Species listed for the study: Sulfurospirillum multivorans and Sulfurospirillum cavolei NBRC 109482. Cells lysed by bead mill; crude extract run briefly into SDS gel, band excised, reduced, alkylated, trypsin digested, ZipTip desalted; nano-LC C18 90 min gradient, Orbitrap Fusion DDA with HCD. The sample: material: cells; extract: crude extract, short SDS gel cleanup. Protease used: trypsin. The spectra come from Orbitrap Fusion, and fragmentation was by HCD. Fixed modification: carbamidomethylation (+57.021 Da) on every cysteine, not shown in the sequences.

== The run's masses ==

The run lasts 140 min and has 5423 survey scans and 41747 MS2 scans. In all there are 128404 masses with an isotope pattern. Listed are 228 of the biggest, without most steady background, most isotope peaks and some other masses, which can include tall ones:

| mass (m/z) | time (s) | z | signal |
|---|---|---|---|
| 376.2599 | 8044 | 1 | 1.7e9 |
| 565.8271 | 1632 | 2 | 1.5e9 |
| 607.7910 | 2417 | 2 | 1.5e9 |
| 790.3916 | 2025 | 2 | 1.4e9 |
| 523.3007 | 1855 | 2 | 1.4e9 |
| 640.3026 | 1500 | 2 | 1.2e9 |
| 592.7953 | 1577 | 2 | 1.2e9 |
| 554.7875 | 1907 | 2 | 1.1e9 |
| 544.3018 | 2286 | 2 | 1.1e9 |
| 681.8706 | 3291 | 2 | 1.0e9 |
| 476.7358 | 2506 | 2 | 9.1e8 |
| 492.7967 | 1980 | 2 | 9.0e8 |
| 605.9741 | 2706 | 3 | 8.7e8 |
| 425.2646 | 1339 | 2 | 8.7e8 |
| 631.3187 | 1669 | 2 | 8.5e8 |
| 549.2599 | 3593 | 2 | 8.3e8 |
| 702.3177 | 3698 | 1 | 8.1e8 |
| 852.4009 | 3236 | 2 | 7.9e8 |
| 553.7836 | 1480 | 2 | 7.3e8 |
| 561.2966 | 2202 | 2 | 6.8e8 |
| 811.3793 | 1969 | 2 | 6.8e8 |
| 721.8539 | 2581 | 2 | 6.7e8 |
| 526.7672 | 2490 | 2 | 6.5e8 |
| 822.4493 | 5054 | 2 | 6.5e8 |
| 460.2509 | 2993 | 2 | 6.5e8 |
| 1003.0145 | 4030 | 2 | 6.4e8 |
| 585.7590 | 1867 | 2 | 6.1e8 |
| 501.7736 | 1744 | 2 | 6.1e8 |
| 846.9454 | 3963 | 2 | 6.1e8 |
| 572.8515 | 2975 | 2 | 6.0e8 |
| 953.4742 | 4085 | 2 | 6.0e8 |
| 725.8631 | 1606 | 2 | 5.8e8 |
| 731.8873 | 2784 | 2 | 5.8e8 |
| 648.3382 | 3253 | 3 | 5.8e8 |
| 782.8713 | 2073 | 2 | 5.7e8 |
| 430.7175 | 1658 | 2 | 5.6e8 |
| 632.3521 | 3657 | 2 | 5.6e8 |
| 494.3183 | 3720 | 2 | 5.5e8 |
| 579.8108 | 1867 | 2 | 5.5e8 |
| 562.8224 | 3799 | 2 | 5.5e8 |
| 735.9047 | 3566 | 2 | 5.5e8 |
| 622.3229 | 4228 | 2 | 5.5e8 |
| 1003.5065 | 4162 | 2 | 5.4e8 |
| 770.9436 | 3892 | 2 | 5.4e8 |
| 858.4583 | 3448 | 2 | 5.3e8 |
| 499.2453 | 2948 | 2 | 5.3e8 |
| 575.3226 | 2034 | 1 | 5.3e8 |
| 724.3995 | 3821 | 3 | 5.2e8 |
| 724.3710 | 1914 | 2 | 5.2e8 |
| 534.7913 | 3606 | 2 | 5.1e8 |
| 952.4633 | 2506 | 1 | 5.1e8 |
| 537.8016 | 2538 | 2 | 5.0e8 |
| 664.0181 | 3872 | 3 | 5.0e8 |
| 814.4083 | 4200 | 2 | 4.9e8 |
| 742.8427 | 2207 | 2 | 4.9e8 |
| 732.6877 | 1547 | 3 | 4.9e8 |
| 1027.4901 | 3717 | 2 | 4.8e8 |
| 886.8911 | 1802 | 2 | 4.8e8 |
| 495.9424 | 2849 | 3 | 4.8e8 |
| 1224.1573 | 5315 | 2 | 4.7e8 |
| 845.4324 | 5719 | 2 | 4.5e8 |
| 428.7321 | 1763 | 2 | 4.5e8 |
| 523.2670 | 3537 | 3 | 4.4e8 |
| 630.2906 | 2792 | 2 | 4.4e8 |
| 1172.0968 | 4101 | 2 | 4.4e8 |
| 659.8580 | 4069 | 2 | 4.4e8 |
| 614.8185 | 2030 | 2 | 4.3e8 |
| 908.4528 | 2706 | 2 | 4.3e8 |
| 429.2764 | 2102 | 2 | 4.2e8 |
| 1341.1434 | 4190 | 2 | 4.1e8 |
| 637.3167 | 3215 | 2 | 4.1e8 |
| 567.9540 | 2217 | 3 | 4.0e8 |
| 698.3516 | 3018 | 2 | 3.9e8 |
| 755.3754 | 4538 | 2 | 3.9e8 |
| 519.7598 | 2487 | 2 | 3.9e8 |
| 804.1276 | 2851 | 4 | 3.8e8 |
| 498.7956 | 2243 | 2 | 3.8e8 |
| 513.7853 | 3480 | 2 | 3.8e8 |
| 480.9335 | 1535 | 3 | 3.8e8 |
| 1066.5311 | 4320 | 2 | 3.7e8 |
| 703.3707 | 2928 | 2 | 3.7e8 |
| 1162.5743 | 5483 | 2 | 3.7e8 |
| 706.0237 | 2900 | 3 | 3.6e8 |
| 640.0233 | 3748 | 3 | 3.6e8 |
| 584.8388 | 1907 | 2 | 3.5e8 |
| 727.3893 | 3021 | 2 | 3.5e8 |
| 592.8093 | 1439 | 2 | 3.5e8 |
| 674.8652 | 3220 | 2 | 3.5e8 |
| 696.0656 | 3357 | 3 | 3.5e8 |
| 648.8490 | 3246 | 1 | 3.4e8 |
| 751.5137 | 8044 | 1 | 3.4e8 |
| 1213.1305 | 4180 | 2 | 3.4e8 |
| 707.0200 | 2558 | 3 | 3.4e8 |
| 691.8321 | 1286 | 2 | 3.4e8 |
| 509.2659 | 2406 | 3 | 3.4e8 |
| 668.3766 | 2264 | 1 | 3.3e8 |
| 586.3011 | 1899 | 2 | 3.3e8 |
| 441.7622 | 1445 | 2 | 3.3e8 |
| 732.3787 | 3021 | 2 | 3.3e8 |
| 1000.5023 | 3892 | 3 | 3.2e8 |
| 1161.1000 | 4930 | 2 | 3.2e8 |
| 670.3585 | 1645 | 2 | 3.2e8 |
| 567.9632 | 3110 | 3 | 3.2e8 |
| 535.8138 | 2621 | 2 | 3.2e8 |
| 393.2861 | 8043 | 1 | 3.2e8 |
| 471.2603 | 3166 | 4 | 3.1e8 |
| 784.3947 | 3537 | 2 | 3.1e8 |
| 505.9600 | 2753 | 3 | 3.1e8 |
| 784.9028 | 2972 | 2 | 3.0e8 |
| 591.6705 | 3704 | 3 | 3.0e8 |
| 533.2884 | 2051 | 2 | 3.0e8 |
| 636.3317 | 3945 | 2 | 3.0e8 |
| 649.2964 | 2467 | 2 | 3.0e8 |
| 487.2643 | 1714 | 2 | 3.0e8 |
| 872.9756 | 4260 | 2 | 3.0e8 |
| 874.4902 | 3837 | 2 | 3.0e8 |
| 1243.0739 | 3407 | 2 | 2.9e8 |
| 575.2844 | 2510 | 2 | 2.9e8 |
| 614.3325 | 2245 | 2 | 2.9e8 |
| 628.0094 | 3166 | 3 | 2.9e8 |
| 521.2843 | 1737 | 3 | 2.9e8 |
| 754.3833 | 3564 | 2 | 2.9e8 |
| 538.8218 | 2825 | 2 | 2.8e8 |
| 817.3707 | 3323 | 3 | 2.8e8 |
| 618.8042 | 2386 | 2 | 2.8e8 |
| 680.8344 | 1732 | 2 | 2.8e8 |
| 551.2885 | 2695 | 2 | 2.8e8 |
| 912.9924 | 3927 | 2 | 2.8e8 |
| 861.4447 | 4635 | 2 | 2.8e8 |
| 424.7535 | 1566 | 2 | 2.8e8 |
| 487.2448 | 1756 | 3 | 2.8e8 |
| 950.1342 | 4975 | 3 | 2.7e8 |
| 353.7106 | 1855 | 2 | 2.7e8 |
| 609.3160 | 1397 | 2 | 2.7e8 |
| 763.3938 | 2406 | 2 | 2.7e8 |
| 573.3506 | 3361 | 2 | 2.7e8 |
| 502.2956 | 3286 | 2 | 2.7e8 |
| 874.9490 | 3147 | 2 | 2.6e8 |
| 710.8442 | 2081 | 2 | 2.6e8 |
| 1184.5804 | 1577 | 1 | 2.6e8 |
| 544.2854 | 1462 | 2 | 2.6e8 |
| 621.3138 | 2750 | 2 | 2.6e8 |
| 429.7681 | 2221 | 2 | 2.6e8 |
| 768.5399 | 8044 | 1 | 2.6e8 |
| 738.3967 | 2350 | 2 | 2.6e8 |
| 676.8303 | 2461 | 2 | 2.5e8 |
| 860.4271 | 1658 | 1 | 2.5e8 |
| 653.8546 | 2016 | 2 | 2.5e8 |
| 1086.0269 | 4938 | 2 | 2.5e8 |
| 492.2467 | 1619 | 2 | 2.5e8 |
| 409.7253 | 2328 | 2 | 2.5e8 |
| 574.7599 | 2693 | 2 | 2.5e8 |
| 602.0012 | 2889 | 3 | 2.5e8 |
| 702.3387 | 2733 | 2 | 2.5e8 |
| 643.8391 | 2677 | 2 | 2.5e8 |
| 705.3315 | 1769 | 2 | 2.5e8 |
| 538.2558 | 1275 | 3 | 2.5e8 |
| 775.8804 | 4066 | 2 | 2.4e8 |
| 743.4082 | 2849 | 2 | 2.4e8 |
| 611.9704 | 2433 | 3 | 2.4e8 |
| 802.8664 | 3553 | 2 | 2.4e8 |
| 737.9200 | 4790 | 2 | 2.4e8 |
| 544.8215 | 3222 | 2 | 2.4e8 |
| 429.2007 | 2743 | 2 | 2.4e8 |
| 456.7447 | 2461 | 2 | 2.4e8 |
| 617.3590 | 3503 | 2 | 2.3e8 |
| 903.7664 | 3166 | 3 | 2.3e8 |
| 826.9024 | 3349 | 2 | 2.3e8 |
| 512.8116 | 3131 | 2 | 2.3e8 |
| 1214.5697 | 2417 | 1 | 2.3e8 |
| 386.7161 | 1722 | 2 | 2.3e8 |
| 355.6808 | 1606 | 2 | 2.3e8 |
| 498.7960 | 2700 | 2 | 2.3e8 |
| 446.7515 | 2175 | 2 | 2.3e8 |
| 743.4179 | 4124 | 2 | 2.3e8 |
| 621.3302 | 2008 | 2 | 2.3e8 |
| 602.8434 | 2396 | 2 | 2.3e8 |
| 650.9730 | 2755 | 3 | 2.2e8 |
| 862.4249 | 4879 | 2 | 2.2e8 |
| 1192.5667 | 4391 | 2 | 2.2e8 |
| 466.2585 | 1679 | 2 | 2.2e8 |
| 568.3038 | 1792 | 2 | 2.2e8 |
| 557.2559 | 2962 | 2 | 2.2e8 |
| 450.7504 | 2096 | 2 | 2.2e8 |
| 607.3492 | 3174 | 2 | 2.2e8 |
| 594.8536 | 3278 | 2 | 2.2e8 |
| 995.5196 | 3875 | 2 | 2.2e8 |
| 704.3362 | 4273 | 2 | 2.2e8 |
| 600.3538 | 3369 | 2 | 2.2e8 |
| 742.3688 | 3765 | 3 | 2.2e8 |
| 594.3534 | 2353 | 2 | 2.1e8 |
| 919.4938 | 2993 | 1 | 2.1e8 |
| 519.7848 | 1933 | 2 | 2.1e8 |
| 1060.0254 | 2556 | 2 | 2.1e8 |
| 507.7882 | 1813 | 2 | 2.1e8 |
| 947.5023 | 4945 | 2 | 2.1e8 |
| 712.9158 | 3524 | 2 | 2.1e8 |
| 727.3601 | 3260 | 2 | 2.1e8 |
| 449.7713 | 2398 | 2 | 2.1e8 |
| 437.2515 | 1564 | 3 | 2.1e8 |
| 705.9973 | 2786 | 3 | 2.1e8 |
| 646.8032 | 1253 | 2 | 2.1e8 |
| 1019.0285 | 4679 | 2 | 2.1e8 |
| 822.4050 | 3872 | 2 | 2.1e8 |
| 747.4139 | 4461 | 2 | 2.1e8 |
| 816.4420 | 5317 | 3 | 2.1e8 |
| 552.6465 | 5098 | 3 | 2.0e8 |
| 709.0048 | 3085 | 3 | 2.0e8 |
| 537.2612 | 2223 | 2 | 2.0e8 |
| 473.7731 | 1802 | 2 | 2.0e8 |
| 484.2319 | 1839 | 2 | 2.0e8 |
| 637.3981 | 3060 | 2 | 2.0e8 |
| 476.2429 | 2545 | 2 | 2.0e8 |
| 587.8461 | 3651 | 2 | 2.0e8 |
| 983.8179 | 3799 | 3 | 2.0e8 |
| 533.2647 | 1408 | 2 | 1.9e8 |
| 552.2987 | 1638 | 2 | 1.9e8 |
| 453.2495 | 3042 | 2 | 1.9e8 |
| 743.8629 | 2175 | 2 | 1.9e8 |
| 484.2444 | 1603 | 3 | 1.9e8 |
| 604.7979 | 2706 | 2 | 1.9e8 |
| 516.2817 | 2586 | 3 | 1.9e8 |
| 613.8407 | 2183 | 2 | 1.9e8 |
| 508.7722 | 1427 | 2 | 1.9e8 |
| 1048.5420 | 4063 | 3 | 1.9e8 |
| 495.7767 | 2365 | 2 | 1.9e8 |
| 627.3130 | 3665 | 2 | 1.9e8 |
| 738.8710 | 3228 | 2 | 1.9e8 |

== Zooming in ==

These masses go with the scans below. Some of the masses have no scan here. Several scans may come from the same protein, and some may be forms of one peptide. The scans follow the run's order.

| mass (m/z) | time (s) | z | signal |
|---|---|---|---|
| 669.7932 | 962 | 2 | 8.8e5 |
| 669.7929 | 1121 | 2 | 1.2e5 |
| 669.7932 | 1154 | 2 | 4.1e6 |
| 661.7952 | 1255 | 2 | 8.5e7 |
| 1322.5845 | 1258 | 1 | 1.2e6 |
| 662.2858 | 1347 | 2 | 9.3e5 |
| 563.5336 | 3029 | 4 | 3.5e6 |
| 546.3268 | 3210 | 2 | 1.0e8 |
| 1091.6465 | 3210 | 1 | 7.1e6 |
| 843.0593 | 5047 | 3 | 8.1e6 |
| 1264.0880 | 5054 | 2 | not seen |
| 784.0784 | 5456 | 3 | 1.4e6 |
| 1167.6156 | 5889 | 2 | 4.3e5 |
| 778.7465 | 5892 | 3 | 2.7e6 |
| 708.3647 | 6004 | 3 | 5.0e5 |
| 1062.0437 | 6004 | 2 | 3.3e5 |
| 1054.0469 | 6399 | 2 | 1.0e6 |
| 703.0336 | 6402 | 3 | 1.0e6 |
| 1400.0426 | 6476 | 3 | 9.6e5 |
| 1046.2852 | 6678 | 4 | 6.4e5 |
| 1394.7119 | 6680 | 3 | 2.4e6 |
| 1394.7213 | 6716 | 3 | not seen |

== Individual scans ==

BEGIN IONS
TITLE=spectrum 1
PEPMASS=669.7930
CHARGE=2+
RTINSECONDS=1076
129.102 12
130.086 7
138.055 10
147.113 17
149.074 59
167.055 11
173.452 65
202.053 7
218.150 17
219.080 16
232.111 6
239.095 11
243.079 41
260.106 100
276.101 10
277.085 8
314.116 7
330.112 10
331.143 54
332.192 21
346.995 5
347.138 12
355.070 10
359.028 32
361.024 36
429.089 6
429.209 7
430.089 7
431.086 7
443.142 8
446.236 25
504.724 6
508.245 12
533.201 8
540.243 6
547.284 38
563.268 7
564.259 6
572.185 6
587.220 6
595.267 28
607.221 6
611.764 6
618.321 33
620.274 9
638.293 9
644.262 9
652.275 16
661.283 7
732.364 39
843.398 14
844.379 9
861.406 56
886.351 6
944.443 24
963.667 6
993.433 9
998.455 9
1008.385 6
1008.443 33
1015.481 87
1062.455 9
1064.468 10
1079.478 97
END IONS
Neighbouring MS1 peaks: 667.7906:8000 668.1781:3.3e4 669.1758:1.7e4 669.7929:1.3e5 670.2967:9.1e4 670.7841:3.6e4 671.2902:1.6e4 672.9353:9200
Peaks accounted for:
y1+ +K 147.113
y2+ +A 218.150
y3+ +N 332.192
y4+ +N 446.236
y5+ +T 547.284
y6+ +A 618.321
y7+ +N 732.364
y8+ +E 861.406
y9+ +M[+15.9949] 1008.443
y9++ 504.724
y10+ +A 1079.478
y10++ 540.243
b2+ +MQ 260.106
b3+ +A 331.143
b5+ +M[+15.9949]E 607.221
y1-H2O+ 129.102
y1-NH3+ 130.086
y4-NH3+ 429.209
y8-H2O+ 843.398
y8-NH3+ 844.379
y9-CH4SO+ 944.443
y10-CH4SO+ 1015.481
y10-NH3+ 1062.455
y10-CH4SO++ 508.245
y11-H2O++ 595.267
b2-NH3+ 243.079
b3-NH3+ 314.116
a2+ 232.111
precursor-NH3++ 661.283
int AM[+15.9949] 219.080
int M[+15.9949]E 277.085
int QAM[+15.9949] 347.138
Rank 1: MQAM[+15.9949]ENATNNAK [99%]

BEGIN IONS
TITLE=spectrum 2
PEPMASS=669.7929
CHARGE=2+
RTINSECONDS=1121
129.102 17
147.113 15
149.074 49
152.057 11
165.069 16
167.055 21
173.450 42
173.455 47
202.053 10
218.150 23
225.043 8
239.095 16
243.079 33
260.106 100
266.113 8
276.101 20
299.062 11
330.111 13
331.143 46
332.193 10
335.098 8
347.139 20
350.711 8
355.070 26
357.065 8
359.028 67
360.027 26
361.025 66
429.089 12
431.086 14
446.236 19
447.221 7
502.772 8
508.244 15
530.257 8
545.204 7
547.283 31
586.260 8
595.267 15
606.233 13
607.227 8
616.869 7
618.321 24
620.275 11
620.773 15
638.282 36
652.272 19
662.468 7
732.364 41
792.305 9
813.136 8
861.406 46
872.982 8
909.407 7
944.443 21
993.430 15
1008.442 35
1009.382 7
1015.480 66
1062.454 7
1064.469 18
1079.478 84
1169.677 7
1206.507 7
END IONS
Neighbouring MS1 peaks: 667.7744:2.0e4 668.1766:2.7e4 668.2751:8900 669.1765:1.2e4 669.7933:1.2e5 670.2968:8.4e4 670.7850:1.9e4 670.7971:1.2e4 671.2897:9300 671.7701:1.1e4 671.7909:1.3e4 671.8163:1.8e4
The same precursor as scan 1. Shared peaks include scan 1's y3+, y4+, y5+, y6+, y7+, y8+, y9+ and y10+.
Peaks accounted for:
y1+ +K 147.113
y2+ +A 218.150
y3+ +N 332.193
y4+ +N 446.236
y5+ +T 547.283
y6+ +A 618.321
y7+ +N 732.364
y8+ +E 861.406
y9+ +M[+15.9949] 1008.442
y10+ +A 1079.478
b2+ +MQ 260.106
b3+ +A 331.143
b5+ +M[+15.9949]E 607.227
b7+ +NA 792.305
y1-H2O+ 129.102
y5-NH3+ 530.257
y9-CH4SO+ 944.443
y10-CH4SO+ 1015.480
y10-NH3+ 1062.454
y11-H2O++ 595.267
b2-NH3+ 243.079
int QAM[+15.9949] 347.139
Rank 1: MQAM[+15.9949]ENATNNAK [99%]

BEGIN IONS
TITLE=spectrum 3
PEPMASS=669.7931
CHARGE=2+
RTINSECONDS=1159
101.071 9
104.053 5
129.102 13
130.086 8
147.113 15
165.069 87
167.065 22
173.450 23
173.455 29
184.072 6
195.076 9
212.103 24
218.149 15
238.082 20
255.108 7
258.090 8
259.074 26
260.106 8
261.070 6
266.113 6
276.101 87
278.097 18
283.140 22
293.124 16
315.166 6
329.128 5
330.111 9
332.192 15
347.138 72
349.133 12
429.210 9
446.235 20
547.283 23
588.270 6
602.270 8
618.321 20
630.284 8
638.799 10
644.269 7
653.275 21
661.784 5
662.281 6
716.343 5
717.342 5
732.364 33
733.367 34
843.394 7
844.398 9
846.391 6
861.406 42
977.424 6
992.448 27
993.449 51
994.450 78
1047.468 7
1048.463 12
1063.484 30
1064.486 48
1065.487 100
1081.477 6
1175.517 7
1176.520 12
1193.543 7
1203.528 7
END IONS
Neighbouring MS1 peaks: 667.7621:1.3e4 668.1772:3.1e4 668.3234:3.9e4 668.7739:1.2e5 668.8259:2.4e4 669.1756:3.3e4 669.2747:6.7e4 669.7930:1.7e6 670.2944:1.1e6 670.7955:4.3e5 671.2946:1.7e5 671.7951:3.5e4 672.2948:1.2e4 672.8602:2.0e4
The same precursor as scan 1. A modification may sit on another residue here, which would move the fragments between the two sites. The peaks in common include scan 1's y1+, y2+, y3+, y4+, y5+, y6+, y7+ and y8+.
Peaks accounted for:
y1+ +K 147.113
y2+ +A 218.149
y3+ +N 332.192
y4+ +N 446.235
y5+ +T 547.283
y6+ +A 618.321
y7+ +N 732.364
y8+ +E 861.406
y9+ +M 992.448
y10+ +A 1063.484
b2+ +M[+15.9949]Q 276.101
b3+ +A 347.138
y1-H2O+ 129.102
y1-NH3+ 130.086
y3-NH3+ 315.166
y4-NH3+ 429.210
y8-H2O+ 843.394
b2-CH4SO+ 212.103
b2-H2O+ 258.090
b2-NH3+ 259.074
b3-CH4SO+ 283.140
b3-H2O+ 329.128
b3-NH3+ 330.111
immonium Q 101.071
immonium M 104.053
Rank 1: M[+15.9949]QAMENATNNAK [99%]

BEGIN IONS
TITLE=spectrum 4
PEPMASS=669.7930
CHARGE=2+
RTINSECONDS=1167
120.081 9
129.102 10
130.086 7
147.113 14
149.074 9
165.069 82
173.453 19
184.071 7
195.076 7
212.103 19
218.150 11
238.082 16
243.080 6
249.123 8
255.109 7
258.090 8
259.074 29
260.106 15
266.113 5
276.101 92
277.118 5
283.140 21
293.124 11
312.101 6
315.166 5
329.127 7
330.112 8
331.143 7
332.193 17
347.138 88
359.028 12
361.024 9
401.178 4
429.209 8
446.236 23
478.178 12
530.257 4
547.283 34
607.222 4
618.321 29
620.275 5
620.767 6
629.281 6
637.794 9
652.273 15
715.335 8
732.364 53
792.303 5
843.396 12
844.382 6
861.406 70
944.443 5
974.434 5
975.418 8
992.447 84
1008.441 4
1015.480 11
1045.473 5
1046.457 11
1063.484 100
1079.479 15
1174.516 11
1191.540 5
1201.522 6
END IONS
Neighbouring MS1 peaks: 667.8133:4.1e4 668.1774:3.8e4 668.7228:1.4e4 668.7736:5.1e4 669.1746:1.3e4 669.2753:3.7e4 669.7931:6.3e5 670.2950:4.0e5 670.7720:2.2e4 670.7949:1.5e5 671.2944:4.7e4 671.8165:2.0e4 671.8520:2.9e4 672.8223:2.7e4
Same precursor as scan 1, but 2 min later. A modification may sit on another residue here, which would move the fragments between the two sites. The peaks in common include scan 1's y1+, y2+, y3+, y4+, y5+, y6+, y7+ and y8+.
Peaks accounted for:
y1+ +K 147.113
y2+ +A 218.150
y3+ +N 332.193
y4+ +N 446.236
y5+ +T 547.283
y6+ +A 618.321
y7+ +N 732.364
y8+ +E 861.406
y9+ +M 992.447
y10+ +A 1063.484
y11+ +Q 1191.540
b2+ +M[+15.9949]Q 276.101
b3+ +A 347.138
b4+ +M 478.178
b5+ +E 607.222
b7+ +NA 792.303
y1-H2O+ 129.102
y1-NH3+ 130.086
y3-NH3+ 315.166
y4-NH3+ 429.209
y5-NH3+ 530.257
y7-NH3+ 715.335
y8-H2O+ 843.396
y8-NH3+ 844.382
y9-H2O+ 974.434
y9-NH3+ 975.418
y10-H2O+ 1045.473
y10-NH3+ 1046.457
y11-NH3+ 1174.516
b2-CH4SO+ 212.103
b2-H2O+ 258.090
b2-NH3+ 259.074
b3-CH4SO+ 283.140
b3-H2O+ 329.127
b3-NH3+ 330.112
precursor-CH4SO++ 637.794
int QAM 331.143
int NATN 401.178
Rank 1: M[+15.9949]QAMENATNNAK [99%]

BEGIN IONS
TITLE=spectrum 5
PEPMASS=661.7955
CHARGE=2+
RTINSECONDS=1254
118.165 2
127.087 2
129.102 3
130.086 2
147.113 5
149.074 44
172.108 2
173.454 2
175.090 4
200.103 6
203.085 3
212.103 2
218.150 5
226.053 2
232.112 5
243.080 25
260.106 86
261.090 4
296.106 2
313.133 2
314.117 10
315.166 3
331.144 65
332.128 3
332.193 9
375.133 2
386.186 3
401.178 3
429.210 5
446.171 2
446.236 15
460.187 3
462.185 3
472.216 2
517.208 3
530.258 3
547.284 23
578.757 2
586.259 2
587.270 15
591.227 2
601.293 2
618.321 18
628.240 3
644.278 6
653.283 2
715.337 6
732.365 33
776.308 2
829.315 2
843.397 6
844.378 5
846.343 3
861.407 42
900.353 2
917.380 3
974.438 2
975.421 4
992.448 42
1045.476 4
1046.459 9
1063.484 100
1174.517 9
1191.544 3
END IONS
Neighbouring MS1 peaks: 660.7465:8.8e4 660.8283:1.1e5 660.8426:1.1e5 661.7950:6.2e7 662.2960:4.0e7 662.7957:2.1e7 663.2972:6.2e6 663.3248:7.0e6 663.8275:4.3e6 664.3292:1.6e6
Relative to scan 2, the neutral mass is about 15.99 Da lighter. The peaks in common include scan 2's y1+, y2+, y3+, y4+, y5+, y6+, y7+ and y8+. Shifted by that mass: scan 2's b5+ to 591.227, b7+ to 776.308, y9+ to 992.448, y10+ to 1063.484.
Peaks accounted for:
y1+ +K 147.113
y2+ +A 218.150
y3+ +N 332.193
y4+ +N 446.236
y5+ +T 547.284
y6+ +A 618.321
y7+ +N 732.365
y8+ +E 861.407
y9+ +M 992.448
y10+ +A 1063.484
y11+ +Q 1191.544
b2+ +MQ 260.106
b3+ +A 331.144
b4+ +M 462.185
b5+ +E 591.227
b7+ +NA 776.308
y1-H2O+ 129.102
y1-NH3+ 130.086
y3-NH3+ 315.166
y4-NH3+ 429.210
y5-NH3+ 530.258
y6-NH3+ 601.293
y7-NH3+ 715.337
y8-H2O+ 843.397
y8-NH3+ 844.378
y9-H2O+ 974.438
y9-NH3+ 975.421
y10-H2O+ 1045.476
y10-NH3+ 1046.459
y11-NH3+ 1174.517
y11-H2O++ 587.270
b2-NH3+ 243.080
b3-H2O+ 313.133
b3-NH3+ 314.117
a2+ 232.112
precursor-NH3++ 653.283
int QA-CO 172.108
int AM-CO 175.090
int QA 200.103
int AM 203.085
int ME 261.090
int AME 332.128
int MEN 375.133
int NATN 401.178
int AMEN 446.171
int QAME 460.187
Rank 1: MQAMENATNNAK [99%]

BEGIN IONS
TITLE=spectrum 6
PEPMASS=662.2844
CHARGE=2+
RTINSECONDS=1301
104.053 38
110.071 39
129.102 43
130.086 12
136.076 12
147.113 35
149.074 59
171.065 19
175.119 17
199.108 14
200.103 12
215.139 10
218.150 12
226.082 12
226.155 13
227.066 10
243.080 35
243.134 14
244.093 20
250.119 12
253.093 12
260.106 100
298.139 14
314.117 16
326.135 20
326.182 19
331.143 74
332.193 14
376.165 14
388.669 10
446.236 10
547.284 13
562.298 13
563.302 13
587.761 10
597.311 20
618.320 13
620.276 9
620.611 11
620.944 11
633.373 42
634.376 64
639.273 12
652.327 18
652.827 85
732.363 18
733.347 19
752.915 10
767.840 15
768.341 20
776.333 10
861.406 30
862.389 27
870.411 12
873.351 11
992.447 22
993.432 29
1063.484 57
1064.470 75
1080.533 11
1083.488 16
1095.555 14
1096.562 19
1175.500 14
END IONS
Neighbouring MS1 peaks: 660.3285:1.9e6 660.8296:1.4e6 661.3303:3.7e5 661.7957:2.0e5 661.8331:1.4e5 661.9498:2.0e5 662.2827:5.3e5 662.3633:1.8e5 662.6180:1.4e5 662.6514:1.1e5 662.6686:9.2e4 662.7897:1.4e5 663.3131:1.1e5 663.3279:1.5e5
Against scan 5, this peptide measures about 0.98 Da heavier. The peaks in common include scan 5's b2+, b3+, y1+, y2+, y3+, y4+, y5+ and y6+. Shifted by that mass: scan 5's y7+ to 733.347, y8+ to 862.389, y9+ to 993.432, y10+ to 1064.470.
Peaks accounted for:
y1+ +K 147.113
y2+ +A 218.150
y3+ +N 332.193
y4+ +N 446.236
y5+ +T 547.284
y6+ +A 618.320
y7+ +N[+0.9840] 733.347
y8+ +E 862.389
y9+ +M 993.432
y10+ +A 1064.470
b2+ +MQ 260.106
b3+ +A 331.143
y1-H2O+ 129.102
y1-NH3+ 130.086
y11-NH3+ 1175.500
y11-H2O++ 587.761
b2-NH3+ 243.080
b3-NH3+ 314.117
immonium M 104.053
Rank 1: MQAMEN[+0.9840]ATNNAK [95%]

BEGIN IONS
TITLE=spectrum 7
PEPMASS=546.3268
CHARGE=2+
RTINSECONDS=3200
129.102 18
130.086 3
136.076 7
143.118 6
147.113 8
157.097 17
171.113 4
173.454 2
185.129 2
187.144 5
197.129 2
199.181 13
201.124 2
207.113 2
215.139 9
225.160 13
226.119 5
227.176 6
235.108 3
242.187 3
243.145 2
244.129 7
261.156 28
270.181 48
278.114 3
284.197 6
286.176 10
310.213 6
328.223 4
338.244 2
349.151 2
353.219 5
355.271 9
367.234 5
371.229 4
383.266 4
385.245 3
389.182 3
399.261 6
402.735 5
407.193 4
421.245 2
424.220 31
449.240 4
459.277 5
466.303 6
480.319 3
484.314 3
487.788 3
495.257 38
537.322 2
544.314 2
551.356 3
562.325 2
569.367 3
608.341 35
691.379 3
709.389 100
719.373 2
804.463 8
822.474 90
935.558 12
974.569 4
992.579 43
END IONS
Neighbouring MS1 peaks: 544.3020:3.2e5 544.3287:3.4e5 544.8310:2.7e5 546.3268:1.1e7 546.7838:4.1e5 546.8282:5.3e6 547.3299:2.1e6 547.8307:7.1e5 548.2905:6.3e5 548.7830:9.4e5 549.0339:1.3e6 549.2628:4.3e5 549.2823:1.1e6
Peaks accounted for:
y1+ +K 147.113
y2+ +N 261.156
y3+ +Y 424.220
y4+ +A 495.257
y5+ +L 608.341
y6+ +T 709.389
y7+ +L 822.474
y8+ +I 935.558
y9+ +G 992.579
b2+ +VG 157.097
b3+ +I 270.181
b4+ +L 383.266
b5+ +T 484.314
y1-NH3+ 130.086
y2-H2O+ 243.145
y2-NH3+ 244.129
y3-NH3+ 407.193
y6-H2O+ 691.379
y7-H2O+ 804.463
y7-H2O++ 402.735
y8-H2O++ 459.277
y9-H2O+ 974.569
y9-H2O++ 487.788
b5-H2O+ 466.303
a2+ 129.102
a3+ 242.187
a4+ 355.271
precursor-H2O++ 537.322
int GI-CO 143.118
int GI 171.113
int LA 185.129
int LT-CO 187.144
int LT-H2O 197.129
int IL-CO 199.181
int AY-CO 207.113
int LT 215.139
int IL 227.176
int AY 235.108
int YN 278.114
int GIL 284.197
int TLA 286.176
int ILT-H2O 310.213
int ILT 328.223
int AYN 349.151
int GILT 385.245
int LTLA 399.261
int TLAY 449.240
immonium Y 136.076
Rank 1: VGILTLAYNK [99%]

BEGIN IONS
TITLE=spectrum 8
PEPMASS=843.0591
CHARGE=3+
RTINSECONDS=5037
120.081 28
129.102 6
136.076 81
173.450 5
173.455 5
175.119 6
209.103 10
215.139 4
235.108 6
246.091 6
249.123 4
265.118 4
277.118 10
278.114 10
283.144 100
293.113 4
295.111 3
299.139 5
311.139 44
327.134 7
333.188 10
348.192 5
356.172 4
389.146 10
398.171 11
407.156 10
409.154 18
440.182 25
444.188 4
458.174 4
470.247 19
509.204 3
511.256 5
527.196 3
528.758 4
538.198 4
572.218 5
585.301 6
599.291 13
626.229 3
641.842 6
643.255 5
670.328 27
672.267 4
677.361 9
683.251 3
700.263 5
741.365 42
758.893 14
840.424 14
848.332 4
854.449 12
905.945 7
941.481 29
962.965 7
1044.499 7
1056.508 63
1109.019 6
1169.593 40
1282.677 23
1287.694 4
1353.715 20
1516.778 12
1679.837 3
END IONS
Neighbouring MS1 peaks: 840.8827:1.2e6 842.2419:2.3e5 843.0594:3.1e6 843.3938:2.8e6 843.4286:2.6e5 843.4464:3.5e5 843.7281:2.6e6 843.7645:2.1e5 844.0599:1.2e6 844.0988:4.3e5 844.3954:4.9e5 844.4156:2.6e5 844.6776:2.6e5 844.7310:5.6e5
Peaks accounted for:
y1+ +R 175.119
y3+ +SA 333.188
y4+ +H 470.247
y5+ +E 599.291
y6+ +A 670.328
y7+ +A 741.365
y8+ +L 854.449
y9+ +S 941.481
y10+ +D 1056.508
y10++ 528.758
y11+ +I 1169.593
y11++ 585.301
y12+ +L 1282.677
y12++ 641.842
y13+ +A 1353.715
y13++ 677.361
y14+ +Y 1516.778
y14++ 758.893
y15+ +Y 1679.837
y15++ 840.424
y16++ +M 905.945
y17++ +N 962.965
y18++ +Y 1044.499
y19++ +E 1109.019
b2+ +YF 311.139
b3+ +E 440.182
b6+ +YNM 848.332
b5-NH3+ 700.263
a2+ 283.144
int YA 235.108
int NM 246.091
int FE-CO 249.123
int EY-CO 265.118
int FE 277.118
int YN 278.114
int EY 293.113
int MY 295.111
int YY-CO 299.139
int YY 327.134
int YAL 348.192
int EYN-H2O 389.146
int YYA 398.171
int EYN 407.156
int YNM 409.154
int MYY 458.174
int YYAL 511.256
int EYNM 538.198
int YNMY 572.218
immonium F 120.081
immonium Y 136.076
Rank 1: YFEYNMYYALIDSLAAEHSAR [99%]

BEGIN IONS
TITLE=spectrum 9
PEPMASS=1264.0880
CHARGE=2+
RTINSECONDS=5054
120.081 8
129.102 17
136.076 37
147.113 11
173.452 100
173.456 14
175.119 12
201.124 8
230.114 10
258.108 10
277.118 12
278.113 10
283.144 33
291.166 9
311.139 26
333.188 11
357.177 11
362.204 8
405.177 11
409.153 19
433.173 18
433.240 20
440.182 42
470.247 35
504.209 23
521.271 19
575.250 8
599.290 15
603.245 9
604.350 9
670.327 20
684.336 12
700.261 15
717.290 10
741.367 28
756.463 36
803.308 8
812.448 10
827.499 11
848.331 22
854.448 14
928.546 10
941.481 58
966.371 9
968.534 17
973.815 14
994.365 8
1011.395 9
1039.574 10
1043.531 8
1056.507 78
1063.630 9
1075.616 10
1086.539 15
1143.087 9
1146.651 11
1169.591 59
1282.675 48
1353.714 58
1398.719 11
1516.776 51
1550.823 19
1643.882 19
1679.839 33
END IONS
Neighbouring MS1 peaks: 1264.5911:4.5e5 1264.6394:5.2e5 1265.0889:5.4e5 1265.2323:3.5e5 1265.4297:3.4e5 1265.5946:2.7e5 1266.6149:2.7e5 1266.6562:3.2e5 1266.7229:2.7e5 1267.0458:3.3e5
Same neutral mass as scan 8, at another charge and at about the same time. Recurring here: scan 8's y8+, y9+, y10+, y11+, y12+, y13+, y14+ and y15+.
Peaks accounted for:
y1+ +R 175.119
y3+ +SA 333.188
y4+ +H 470.247
y5+ +E 599.290
y6+ +A 670.327
y7+ +A 741.367
y8+ +L 854.448
y9+ +S 941.481
y10+ +D 1056.507
y11+ +I 1169.591
y12+ +L 1282.675
y13+ +A 1353.714
y14+ +Y 1516.776
y15+ +Y 1679.839
b2+ +YF 311.139
b3+ +E 440.182
b4+ +Y 603.245
b5+ +N 717.290
b6+ +M 848.331
b7+ +Y 1011.395
b5-NH3+ 700.261
b7-NH3+ 994.365
a2+ 283.144
a4+ 575.250
int SL 201.124
int FE 277.118
int YN 278.113
int YNM 409.153
immonium F 120.081
immonium Y 136.076
Rank 1: YFEYNMYYALIDSLAAEHSAR [99%]

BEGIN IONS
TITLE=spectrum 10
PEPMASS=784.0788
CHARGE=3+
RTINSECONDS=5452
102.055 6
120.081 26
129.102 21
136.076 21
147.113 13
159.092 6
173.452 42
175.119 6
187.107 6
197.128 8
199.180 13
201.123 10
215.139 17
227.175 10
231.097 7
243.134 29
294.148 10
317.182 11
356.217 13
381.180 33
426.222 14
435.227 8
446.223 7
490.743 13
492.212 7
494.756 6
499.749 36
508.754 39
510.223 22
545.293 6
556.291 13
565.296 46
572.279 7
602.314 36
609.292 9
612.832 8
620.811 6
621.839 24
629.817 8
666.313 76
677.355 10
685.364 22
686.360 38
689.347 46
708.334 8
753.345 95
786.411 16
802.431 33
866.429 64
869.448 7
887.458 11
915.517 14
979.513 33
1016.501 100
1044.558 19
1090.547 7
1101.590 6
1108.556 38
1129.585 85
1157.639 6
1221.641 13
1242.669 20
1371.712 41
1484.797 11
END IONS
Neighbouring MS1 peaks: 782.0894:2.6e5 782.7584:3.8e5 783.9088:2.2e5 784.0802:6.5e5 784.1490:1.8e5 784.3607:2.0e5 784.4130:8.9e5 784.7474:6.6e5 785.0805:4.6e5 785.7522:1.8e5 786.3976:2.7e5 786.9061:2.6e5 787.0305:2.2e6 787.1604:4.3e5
Peaks accounted for:
y1+ +K 147.113
y2+ +M[+15.9949] 294.148
y3+ +S 381.180
y4+ +E 510.223
y5+ +V 609.292
y6+ +G 666.313
y7+ +S 753.345
y8+ +I 866.429
y9+ +I 979.513
y10+ +E 1108.556
y11+ +I 1221.641
b5+ 572.279
b6+ +I 685.364
b7+ +T 786.411
b8+ +T 887.458
b9+ +E 1016.501
b9++ 508.754
b10+ +L 1129.585
b10++ 565.296
b11+ +I 1242.669
b11++ 621.839
b12+ +E 1371.712
b12++ 686.360
b13+ +I 1484.797
y1-H2O+ 129.102
y3-CH4SO+ 317.182
y4-CH4SO+ 446.223
y4-H2O+ 492.212
y5-CH4SO+ 545.293
y7-CH4SO+ 689.347
y8-CH4SO+ 802.431
y9-CH4SO+ 915.517
y10-CH4SO+ 1044.558
y10-H2O+ 1090.547
y11-CH4SO+ 1157.639
y11-H2O++ 602.314
b8-H2O+ 869.448
b8-H2O++ 435.227
b9-H2O++ 499.749
b10-H2O++ 556.291
b11-H2O++ 612.832
b12-H2O++ 677.355
a10+ 1101.590
int IT-H2O 197.128
int LI-CO 199.180
int SI 201.123
int IT 215.139
int LI 227.175
int TE 231.097
int EL 243.134
int ELI 356.217
immonium E 102.055
Rank 1: ARQESITTELIEIISGVESM[+15.9949]K [99%]

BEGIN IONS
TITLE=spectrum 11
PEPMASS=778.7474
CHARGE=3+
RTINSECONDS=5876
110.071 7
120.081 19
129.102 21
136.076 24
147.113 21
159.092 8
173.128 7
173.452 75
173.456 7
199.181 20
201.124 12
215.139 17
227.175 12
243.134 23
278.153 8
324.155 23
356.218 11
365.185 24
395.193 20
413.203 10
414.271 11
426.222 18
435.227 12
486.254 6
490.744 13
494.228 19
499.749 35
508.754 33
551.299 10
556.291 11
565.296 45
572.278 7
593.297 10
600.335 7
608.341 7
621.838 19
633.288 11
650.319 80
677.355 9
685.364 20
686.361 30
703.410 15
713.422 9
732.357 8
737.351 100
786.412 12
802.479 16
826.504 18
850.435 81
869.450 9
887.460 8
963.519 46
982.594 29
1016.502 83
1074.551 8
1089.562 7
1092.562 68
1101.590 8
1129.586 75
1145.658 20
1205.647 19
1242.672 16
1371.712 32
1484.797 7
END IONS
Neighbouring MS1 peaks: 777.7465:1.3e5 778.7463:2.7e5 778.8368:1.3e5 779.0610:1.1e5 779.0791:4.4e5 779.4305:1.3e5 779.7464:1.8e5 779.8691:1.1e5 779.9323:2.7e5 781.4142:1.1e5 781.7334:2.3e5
Against scan 10, this peptide measures about 15.99 Da lighter. Shared peaks include that scan's b10+, b10++, b11+, b11++, b12+, b12++, b13+ and y1+. Shifted by that mass: that scan's y2+ to 278.153, y3+ to 365.185, y4+ to 494.228, y5+ to 593.297, y6+ to 650.319.
Peaks accounted for:
y1+ +K 147.113
y2+ +M 278.153
y3+ +S 365.185
y4+ +E 494.228
y5+ +V 593.297
y6+ +G 650.319
y7+ +S 737.351
y8+ +I 850.435
y9+ +I 963.519
y10+ +E 1092.562
y11+ +I 1205.647
b5+ 572.278
b6+ +I 685.364
b7+ +T 786.412
b8+ +T 887.460
b9+ +E 1016.502
b9++ 508.754
b10+ +L 1129.586
b10++ 565.296
b11+ +I 1242.672
b11++ 621.838
b12+ +E 1371.712
b12++ 686.361
b13+ +I 1484.797
y1-H2O+ 129.102
y6-NH3+ 633.288
y10-H2O+ 1074.551
b8-H2O+ 869.450
b8-H2O++ 435.227
b9-H2O++ 499.749
b10-H2O++ 556.291
b12-H2O++ 677.355
a10+ 1101.590
int SI-CO 173.128
int LI-CO 199.181
int SI 201.124
int IT 215.139
int LI 227.175
int EL 243.134
int ELI 356.218
Rank 1: ARQESITTELIEIISGVESMK [99%]

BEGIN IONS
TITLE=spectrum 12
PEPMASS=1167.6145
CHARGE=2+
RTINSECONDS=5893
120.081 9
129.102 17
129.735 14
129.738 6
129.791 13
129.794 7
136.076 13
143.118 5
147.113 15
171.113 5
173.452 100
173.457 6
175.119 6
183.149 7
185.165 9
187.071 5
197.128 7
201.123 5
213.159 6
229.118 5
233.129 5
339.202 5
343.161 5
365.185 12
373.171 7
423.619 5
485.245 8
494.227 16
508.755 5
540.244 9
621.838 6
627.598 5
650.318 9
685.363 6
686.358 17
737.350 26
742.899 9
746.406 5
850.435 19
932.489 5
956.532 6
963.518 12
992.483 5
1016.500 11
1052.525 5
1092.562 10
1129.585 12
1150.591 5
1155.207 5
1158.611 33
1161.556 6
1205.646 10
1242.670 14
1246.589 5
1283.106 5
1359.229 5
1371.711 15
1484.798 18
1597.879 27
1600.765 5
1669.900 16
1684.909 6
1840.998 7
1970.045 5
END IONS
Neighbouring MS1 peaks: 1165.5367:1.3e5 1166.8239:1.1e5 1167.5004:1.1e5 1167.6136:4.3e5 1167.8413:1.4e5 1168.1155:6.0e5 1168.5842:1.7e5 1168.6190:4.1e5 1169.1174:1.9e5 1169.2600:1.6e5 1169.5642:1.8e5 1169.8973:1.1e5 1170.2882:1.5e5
The same neutral mass as scan 11, at another charge and at about the same time. Recurring here: scan 11's y3+, y4+, y6+, y7+, y8+, y9+, y10+ and y11+.
Peaks accounted for:
y1+ +K 147.113
y3+ +SM 365.185
y4+ +E 494.227
y6+ +GV 650.318
y7+ +S 737.350
y8+ +I 850.435
y9+ +I 963.518
y10+ +E 1092.562
y11+ +I 1205.646
b4+ 485.245
b6+ +SI 685.363
b9+ +TTE 1016.500
b10+ +L 1129.585
b11+ +I 1242.670
b11++ 621.838
b12+ +E 1371.711
b12++ 686.358
b13+ +I 1484.798
b13++ 742.899
b14+ +I 1597.879
b15+ +S 1684.909
b17+ +GV 1840.998
b18+ +E 1970.045
y1-H2O+ 129.102
precursor-H2O++ 1158.611
int SI 201.123
int VE 229.118
int SGVE 373.171
Rank 1: ARQESITTELIEIISGVESMK [99%]

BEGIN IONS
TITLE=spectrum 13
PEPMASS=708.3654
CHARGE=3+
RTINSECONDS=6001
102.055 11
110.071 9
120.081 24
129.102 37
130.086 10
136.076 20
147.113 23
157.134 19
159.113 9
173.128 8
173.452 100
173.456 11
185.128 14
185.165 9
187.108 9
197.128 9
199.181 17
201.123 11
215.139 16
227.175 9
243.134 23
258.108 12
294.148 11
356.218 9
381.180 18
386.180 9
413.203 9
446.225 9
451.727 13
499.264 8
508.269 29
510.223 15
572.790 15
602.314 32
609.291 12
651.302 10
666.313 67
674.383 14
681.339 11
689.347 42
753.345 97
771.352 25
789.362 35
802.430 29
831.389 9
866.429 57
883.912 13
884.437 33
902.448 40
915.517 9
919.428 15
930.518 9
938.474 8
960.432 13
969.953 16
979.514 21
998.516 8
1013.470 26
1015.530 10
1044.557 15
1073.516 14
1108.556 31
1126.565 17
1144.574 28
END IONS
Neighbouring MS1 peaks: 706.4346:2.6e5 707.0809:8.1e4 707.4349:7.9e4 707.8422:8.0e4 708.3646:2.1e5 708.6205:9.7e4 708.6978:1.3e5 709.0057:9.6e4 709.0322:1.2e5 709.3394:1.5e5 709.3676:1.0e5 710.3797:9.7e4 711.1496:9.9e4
Against scan 10, the neutral mass is about 227.14 Da lighter. Shared peaks include that scan's y3+, y4+, y5+, y6+, y7+, y8+, y9+ and y10+. Moved by the same mass: that scan's b9+ to 789.362 (b7+ here), b10+ to 902.448 (b8+ here), b11+ to 1015.530 (b9+ here), b12+ to 1144.574 (b10+ here).
Peaks accounted for:
y1+ +K 147.113
y2+ +M[+15.9949] 294.148
y3+ +S 381.180
y4+ +E 510.223
y5+ +V 609.291
y6+ +G 666.313
y7+ +S 753.345
y8+ +I 866.429
y9+ +I 979.514
y10+ +E 1108.556
b2+ +QE 258.108
b7+ 789.362
b8+ +L 902.448
b9+ +I 1015.530
b10+ +E 1144.574
y1-H2O+ 129.102
y1-NH3+ 130.086
y4-CH4SO+ 446.225
y7-CH4SO+ 689.347
y8-CH4SO+ 802.430
y9-CH4SO+ 915.517
y10-CH4SO+ 1044.557
y11-H2O++ 602.314
b7-H2O+ 771.352
b8-H2O+ 884.437
b10-H2O+ 1126.565
int SI-CO 173.128
int IT-H2O 197.128
int LI-CO 199.181
int SI 201.123
int IT 215.139
int LI 227.175
int EL 243.134
int ELI 356.218
immonium E 102.055
Rank 1: QESITTELIEIISGVESM[+15.9949]K [99%]

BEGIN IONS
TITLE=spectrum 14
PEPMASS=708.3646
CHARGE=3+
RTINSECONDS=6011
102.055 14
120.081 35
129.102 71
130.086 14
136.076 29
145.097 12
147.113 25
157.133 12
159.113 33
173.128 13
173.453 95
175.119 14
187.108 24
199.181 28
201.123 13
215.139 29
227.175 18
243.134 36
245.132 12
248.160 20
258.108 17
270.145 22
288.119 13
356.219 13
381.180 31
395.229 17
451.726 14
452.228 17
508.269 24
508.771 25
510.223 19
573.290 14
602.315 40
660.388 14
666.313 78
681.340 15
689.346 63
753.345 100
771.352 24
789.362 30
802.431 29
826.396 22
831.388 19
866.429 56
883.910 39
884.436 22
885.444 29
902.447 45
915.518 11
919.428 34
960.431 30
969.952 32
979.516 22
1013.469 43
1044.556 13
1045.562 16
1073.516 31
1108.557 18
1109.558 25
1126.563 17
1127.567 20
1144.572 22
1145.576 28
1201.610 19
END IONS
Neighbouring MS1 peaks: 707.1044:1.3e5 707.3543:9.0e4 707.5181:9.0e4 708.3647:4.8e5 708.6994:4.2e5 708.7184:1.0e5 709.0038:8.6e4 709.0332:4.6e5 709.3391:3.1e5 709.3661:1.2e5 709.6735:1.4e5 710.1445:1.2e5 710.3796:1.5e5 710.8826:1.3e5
The same precursor as scan 13 and at about the same time. The peaks in common include scan 13's y1+, y3+, y4+, y6+, y7+, y8+, y9+ and y10+.
Peaks accounted for:
y1+ +K 147.113
y3+ +SM[+15.9949] 381.180
y4+ +E 510.223
y6+ +GV 666.313
y7+ +S 753.345
y8+ +I 866.429
y9+ +I 979.516
y10+ +E 1108.557
b2+ +QE 258.108
b7+ 789.362
b8+ +L 902.447
b10+ +IE 1144.572
y1-H2O+ 129.102
y1-NH3+ 130.086
y7-CH4SO+ 689.346
y8-CH4SO+ 802.431
y9-CH4SO+ 915.518
y10-CH4SO+ 1044.556
y11-H2O++ 602.315
b7-H2O+ 771.352
b8-H2O+ 884.436
b10-H2O+ 1126.563
int ELI 356.219
immonium E 102.055
y10-CH4SO+ isotope 1045.562
y10+ isotope 1109.558
b10-H2O+ isotope 1127.567
b10+ isotope 1145.576
Rank 1: QESITTELIEIISGVESM[+15.9949]K [99%]
Another precursor seems to contribute: VSTADTDAYKIEASYDFTK/3 at m/z 709.00, with b2+ 187.108, y2+ 248.160, y3+ 395.229, y7+ 831.388, y8+ 960.431, y9+ 1073.516, y10+ 1201.610

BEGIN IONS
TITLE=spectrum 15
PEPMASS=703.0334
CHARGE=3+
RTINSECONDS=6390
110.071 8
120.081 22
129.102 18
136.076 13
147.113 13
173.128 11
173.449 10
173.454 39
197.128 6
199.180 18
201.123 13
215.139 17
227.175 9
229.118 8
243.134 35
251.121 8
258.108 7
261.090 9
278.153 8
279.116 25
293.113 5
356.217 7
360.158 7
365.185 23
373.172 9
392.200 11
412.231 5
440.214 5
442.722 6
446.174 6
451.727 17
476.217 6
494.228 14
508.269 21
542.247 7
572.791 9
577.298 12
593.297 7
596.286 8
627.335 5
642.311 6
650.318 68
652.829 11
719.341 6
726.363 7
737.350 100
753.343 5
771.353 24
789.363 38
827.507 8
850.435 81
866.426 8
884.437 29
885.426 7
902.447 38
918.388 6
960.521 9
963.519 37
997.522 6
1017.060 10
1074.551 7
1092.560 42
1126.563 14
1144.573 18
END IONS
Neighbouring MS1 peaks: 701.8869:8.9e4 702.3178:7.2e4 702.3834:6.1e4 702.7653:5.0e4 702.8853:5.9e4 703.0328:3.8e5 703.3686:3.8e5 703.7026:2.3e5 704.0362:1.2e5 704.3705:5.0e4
Compared with scan 14, the neutral mass is about 15.99 Da lighter. Shared peaks include that scan's b2+, b7+, b8+, b10+ and y1+. Shifted by that mass: scan 14's y3+ to 365.185, y4+ to 494.228, y6+ to 650.318, y7+ to 737.350, y8+ to 850.435.
Peaks accounted for:
y1+ +K 147.113
y2+ +M 278.153
y3+ +S 365.185
y4+ +E 494.228
y5+ +V 593.297
y6+ +G 650.318
y7+ +S 737.350
y8+ +I 850.435
y9+ +I 963.519
y10+ +E 1092.560
b2+ +QE 258.108
b7+ 789.363
b8+ +L 902.447
b10+ +IE 1144.573
y1-H2O+ 129.102
y4-H2O+ 476.217
y7-H2O+ 719.341
y10-H2O+ 1074.551
b4-H2O+ 440.214
b5-NH3+ 542.247
b6-H2O+ 642.311
b7-H2O+ 771.353
b8-H2O+ 884.437
b8-NH3+ 885.426
b9-H2O+ 997.522
b10-H2O+ 1126.563
int SI-CO 173.128
int IT-H2O 197.128
int LI-CO 199.180
int SI 201.123
int IT 215.139
int LI 227.175
int VE 229.118
int EL 243.134
int ELI 356.217
int SGVE 373.172
Rank 1: QESITTELIEIISGVESMK [99%]

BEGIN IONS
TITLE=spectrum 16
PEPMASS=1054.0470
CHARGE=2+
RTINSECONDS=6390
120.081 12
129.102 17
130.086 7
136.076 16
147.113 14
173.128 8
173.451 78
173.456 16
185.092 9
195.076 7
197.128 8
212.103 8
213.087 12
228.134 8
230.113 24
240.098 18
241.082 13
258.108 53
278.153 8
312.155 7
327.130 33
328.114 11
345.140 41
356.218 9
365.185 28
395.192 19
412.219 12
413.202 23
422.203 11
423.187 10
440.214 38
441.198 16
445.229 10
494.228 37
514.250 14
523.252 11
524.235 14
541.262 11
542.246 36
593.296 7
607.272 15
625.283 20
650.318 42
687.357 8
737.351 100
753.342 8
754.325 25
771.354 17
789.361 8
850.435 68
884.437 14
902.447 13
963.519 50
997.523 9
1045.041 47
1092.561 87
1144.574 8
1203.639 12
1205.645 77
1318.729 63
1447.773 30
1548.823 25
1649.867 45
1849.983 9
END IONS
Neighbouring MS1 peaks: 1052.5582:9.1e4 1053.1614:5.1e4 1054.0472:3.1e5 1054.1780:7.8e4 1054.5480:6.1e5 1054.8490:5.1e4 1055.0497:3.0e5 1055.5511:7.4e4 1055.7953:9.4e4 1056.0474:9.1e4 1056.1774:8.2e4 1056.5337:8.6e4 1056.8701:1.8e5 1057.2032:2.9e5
Same neutral mass as scan 15, at another charge and at about the same time. Recurring here: that scan's y3+, y4+, y5+, y6+, y7+, y8+, y9+ and y10+.
Peaks accounted for:
y1+ +K 147.113
y2+ +M 278.153
y3+ +S 365.185
y4+ +E 494.228
y5+ +V 593.296
y6+ +G 650.318
y7+ +S 737.351
y8+ +I 850.435
y9+ +I 963.519
y10+ +E 1092.561
y11+ +I 1205.645
y12+ +L 1318.729
y13+ +E 1447.773
y14+ +T 1548.823
y15+ +T 1649.867
y17+ +SI 1849.983
b2+ +QE 258.108
b3+ +S 345.140
b7+ 789.361
b8+ +L 902.447
b10+ +IE 1144.574
y1-H2O+ 129.102
y1-NH3+ 130.086
b2-H2O+ 240.098
b2-NH3+ 241.082
b3-H2O+ 327.130
b3-NH3+ 328.114
b4-H2O+ 440.214
b4-NH3+ 441.198
b5-H2O+ 541.262
b5-NH3+ 542.246
b7-H2O+ 771.354
b8-H2O+ 884.437
b9-H2O+ 997.523
a2+ 230.113
precursor-H2O++ 1045.041
int ELI 356.218
int ITTE 445.229
Rank 1: QESITTELIEIISGVESMK [99%]

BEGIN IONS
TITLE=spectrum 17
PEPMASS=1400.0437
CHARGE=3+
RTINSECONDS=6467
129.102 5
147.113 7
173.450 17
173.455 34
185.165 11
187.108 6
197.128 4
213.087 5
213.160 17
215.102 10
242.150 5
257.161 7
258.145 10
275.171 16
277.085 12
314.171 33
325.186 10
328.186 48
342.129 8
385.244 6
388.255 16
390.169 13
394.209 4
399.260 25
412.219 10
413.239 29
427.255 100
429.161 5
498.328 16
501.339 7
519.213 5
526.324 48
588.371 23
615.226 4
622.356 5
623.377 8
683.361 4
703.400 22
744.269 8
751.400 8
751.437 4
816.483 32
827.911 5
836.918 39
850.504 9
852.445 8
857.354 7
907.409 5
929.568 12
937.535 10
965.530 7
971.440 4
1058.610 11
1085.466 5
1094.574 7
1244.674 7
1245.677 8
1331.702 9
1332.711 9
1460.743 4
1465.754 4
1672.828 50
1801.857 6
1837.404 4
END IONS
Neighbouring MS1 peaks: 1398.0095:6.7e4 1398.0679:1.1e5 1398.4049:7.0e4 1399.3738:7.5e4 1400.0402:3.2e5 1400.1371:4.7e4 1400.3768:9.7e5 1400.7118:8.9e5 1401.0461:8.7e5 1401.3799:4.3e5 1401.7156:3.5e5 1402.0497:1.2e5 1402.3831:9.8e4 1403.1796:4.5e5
Peaks accounted for:
y1+ +K 147.113
y2+ +Q 275.171
y3+ +L 388.255
y4+ +L 501.339
y5+ +S 588.371
y6+ +D 703.400
y7+ +L 816.483
y8+ +I 929.568
y9+ +E 1058.610
y11+ +GE 1244.674
y12+ +S 1331.702
y13+ +E 1460.743
y15+ +PD 1672.828
y15++ 836.918
y16+ +E 1801.857
b2+ +IV 213.160
b3+ +D 328.186
b4+ +V 427.255
b5+ +V 526.324
b6+ +P 623.377
b8+ +VQ 850.504
b9+ +S 937.535
y1-H2O+ 129.102
y2-H2O+ 257.161
y2-NH3+ 258.145
y15-H2O++ 827.911
a2+ 185.165
a4+ 399.260
a5+ 498.328
int VD-CO 187.108
int VP 197.128
int PD 213.087
int VD 215.102
int LQ 242.150
int M[+15.9949]E 277.085
int VDV 314.171
int PVQ 325.186
int EPD 342.129
int LM[+15.9949]E 390.169
int PVQS 412.219
int VDVV 413.239
int PDES 429.161
int M[+15.9949]ELE 519.213
int PDESGE 615.226
int PVQSPL 622.356
int PLETLE 683.361
y11+ isotope 1245.677
y12+ isotope 1332.711
Rank 1: IVDVVPVQSPLETLETSSLM[+15.9949]ELEPDESGEEILDSLLQK [99%]

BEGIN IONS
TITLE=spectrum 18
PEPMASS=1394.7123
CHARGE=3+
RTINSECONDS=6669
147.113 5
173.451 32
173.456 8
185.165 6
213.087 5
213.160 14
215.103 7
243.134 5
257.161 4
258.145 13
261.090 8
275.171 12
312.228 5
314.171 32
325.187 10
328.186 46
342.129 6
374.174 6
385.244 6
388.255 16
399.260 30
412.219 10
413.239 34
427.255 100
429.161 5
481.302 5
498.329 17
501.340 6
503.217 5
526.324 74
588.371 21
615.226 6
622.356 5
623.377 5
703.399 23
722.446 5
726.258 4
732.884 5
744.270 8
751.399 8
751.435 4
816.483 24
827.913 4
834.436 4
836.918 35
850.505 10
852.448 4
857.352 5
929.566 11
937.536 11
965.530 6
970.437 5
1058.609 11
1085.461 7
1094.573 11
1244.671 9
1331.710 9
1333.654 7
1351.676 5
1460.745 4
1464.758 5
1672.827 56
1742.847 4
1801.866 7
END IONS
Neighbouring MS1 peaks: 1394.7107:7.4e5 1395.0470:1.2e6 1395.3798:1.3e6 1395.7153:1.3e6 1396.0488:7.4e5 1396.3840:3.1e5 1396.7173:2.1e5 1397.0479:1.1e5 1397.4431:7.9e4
Relative to scan 17, the neutral mass is about 15.99 Da lighter. The peaks in common include scan 17's y8+, y9+, y11+, y12+, y13+, y15+, y15++ and y16+.
Peaks accounted for:
y1+ +K 147.113
y2+ +Q 275.171
y3+ +L 388.255
y4+ +L 501.340
y5+ +S 588.371
y6+ +D 703.399
y7+ +L 816.483
y8+ +I 929.566
y9+ +E 1058.609
y11+ +GE 1244.671
y12+ +S 1331.710
y13+ +E 1460.745
y15+ +PD 1672.827
y15++ 836.918
y16+ +E 1801.866
b2+ +IV 213.160
b3+ +D 328.186
b4+ +V 427.255
b5+ +V 526.324
b6+ +P 623.377
b7+ +V 722.446
b8+ +Q 850.505
b9+ +S 937.536
y2-H2O+ 257.161
y2-NH3+ 258.145
y15-H2O++ 827.913
a2+ 185.165
a4+ 399.260
a5+ 498.329
int PD 213.087
int VD 215.103
int LE 243.134
int ME 261.090
int VDV 314.171
int PVQ 325.187
int EPD 342.129
int LME 374.174
int PVQS 412.219
int VDVV 413.239
int PDES 429.161
int MELE 503.217
int PDESGE 615.226
int PVQSPL 622.356
Rank 1: IVDVVPVQSPLETLETSSLMELEPDESGEEILDSLLQK [99%]

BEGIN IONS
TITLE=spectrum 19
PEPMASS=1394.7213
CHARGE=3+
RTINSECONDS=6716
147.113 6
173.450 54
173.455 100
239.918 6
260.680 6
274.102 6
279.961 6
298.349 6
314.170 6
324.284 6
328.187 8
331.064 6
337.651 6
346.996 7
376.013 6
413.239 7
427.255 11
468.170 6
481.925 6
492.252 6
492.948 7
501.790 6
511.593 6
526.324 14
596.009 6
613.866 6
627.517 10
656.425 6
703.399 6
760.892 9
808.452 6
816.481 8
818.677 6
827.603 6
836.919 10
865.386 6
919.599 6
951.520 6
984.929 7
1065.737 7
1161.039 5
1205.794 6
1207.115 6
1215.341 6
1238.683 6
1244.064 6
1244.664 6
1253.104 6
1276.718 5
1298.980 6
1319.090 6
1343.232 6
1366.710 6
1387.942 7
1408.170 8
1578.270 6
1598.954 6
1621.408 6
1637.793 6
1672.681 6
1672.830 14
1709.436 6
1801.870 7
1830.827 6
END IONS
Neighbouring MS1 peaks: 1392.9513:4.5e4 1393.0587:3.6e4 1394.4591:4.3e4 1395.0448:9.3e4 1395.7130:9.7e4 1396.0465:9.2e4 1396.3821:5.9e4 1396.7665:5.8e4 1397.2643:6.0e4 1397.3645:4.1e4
The same precursor as scan 18. Shared peaks include scan 18's b5+, y1+, y6+, y7+, y11+, y15+, y15++ and y16+.
Peaks accounted for:
y1+ +K 147.113
y6+ 703.399
y7+ +L 816.481
y11+ 1244.664
y15+ 1672.830
y15++ 836.919
y16+ +E 1801.870
b3+ +IVD 328.187
b4+ +V 427.255
b5+ +V 526.324
b12+ 1276.718
Rank 1: IVDVVPVQSPLETLETSSLMELEPDESGEEILDSLLQK [90%]

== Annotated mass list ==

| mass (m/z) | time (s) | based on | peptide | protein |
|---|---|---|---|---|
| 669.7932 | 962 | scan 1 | MQAM[+15.9949]ENATNNAK | atpG |
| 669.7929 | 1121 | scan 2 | MQAM[+15.9949]ENATNNAK | atpG |
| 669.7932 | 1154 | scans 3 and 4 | M[+15.9949]QAMENATNNAK | atpG |
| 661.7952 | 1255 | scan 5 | MQAMENATNNAK | atpG |
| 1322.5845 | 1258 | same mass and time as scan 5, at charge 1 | MQAMENATNNAK | atpG |
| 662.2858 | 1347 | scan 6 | MQAMEN[+0.9840]ATNNAK | atpG |
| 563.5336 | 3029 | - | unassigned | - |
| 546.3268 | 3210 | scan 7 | VGILTLAYNK | atpG |
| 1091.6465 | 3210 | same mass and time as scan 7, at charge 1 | VGILTLAYNK | atpG |
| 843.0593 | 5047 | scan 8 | YFEYNMYYALIDSLAAEHSAR | atpG |
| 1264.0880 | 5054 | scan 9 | YFEYNMYYALIDSLAAEHSAR | atpG |
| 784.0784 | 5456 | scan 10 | ARQESITTELIEIISGVESM[+15.9949]K | atpG |
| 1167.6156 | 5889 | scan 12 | ARQESITTELIEIISGVESMK | atpG |
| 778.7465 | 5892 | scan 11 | ARQESITTELIEIISGVESMK | atpG |
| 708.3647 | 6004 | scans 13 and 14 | QESITTELIEIISGVESM[+15.9949]K | atpG |
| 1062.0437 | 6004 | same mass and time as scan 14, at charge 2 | QESITTELIEIISGVESM[+15.9949]K | atpG |
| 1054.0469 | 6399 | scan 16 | QESITTELIEIISGVESMK | atpG |
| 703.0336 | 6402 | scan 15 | QESITTELIEIISGVESMK | atpG |
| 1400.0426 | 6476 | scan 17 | IVDVVPVQSPLETLETSSLM[+15.9949]ELEPDESGEEILDSLLQK | atpG |
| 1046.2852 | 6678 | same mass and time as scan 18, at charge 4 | IVDVVPVQSPLETLETSSLMELEPDESGEEILDSLLQK | atpG |
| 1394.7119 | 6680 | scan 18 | IVDVVPVQSPLETLETSSLMELEPDESGEEILDSLLQK | atpG |
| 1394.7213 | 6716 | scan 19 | IVDVVPVQSPLETLETSSLMELEPDESGEEILDSLLQK | atpG |

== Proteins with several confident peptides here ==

- Scans 1, 2, 3, 4, 5, 6, 7, 8, 9, 10, 11, 12, 13, 14, 15, 16, 17, 18 and 19: 6 peptides of ATP synthase gamma chain (atpG, A0AA86DZ01). These scans cover residues 191-261 and 264-294 of its 294 residues.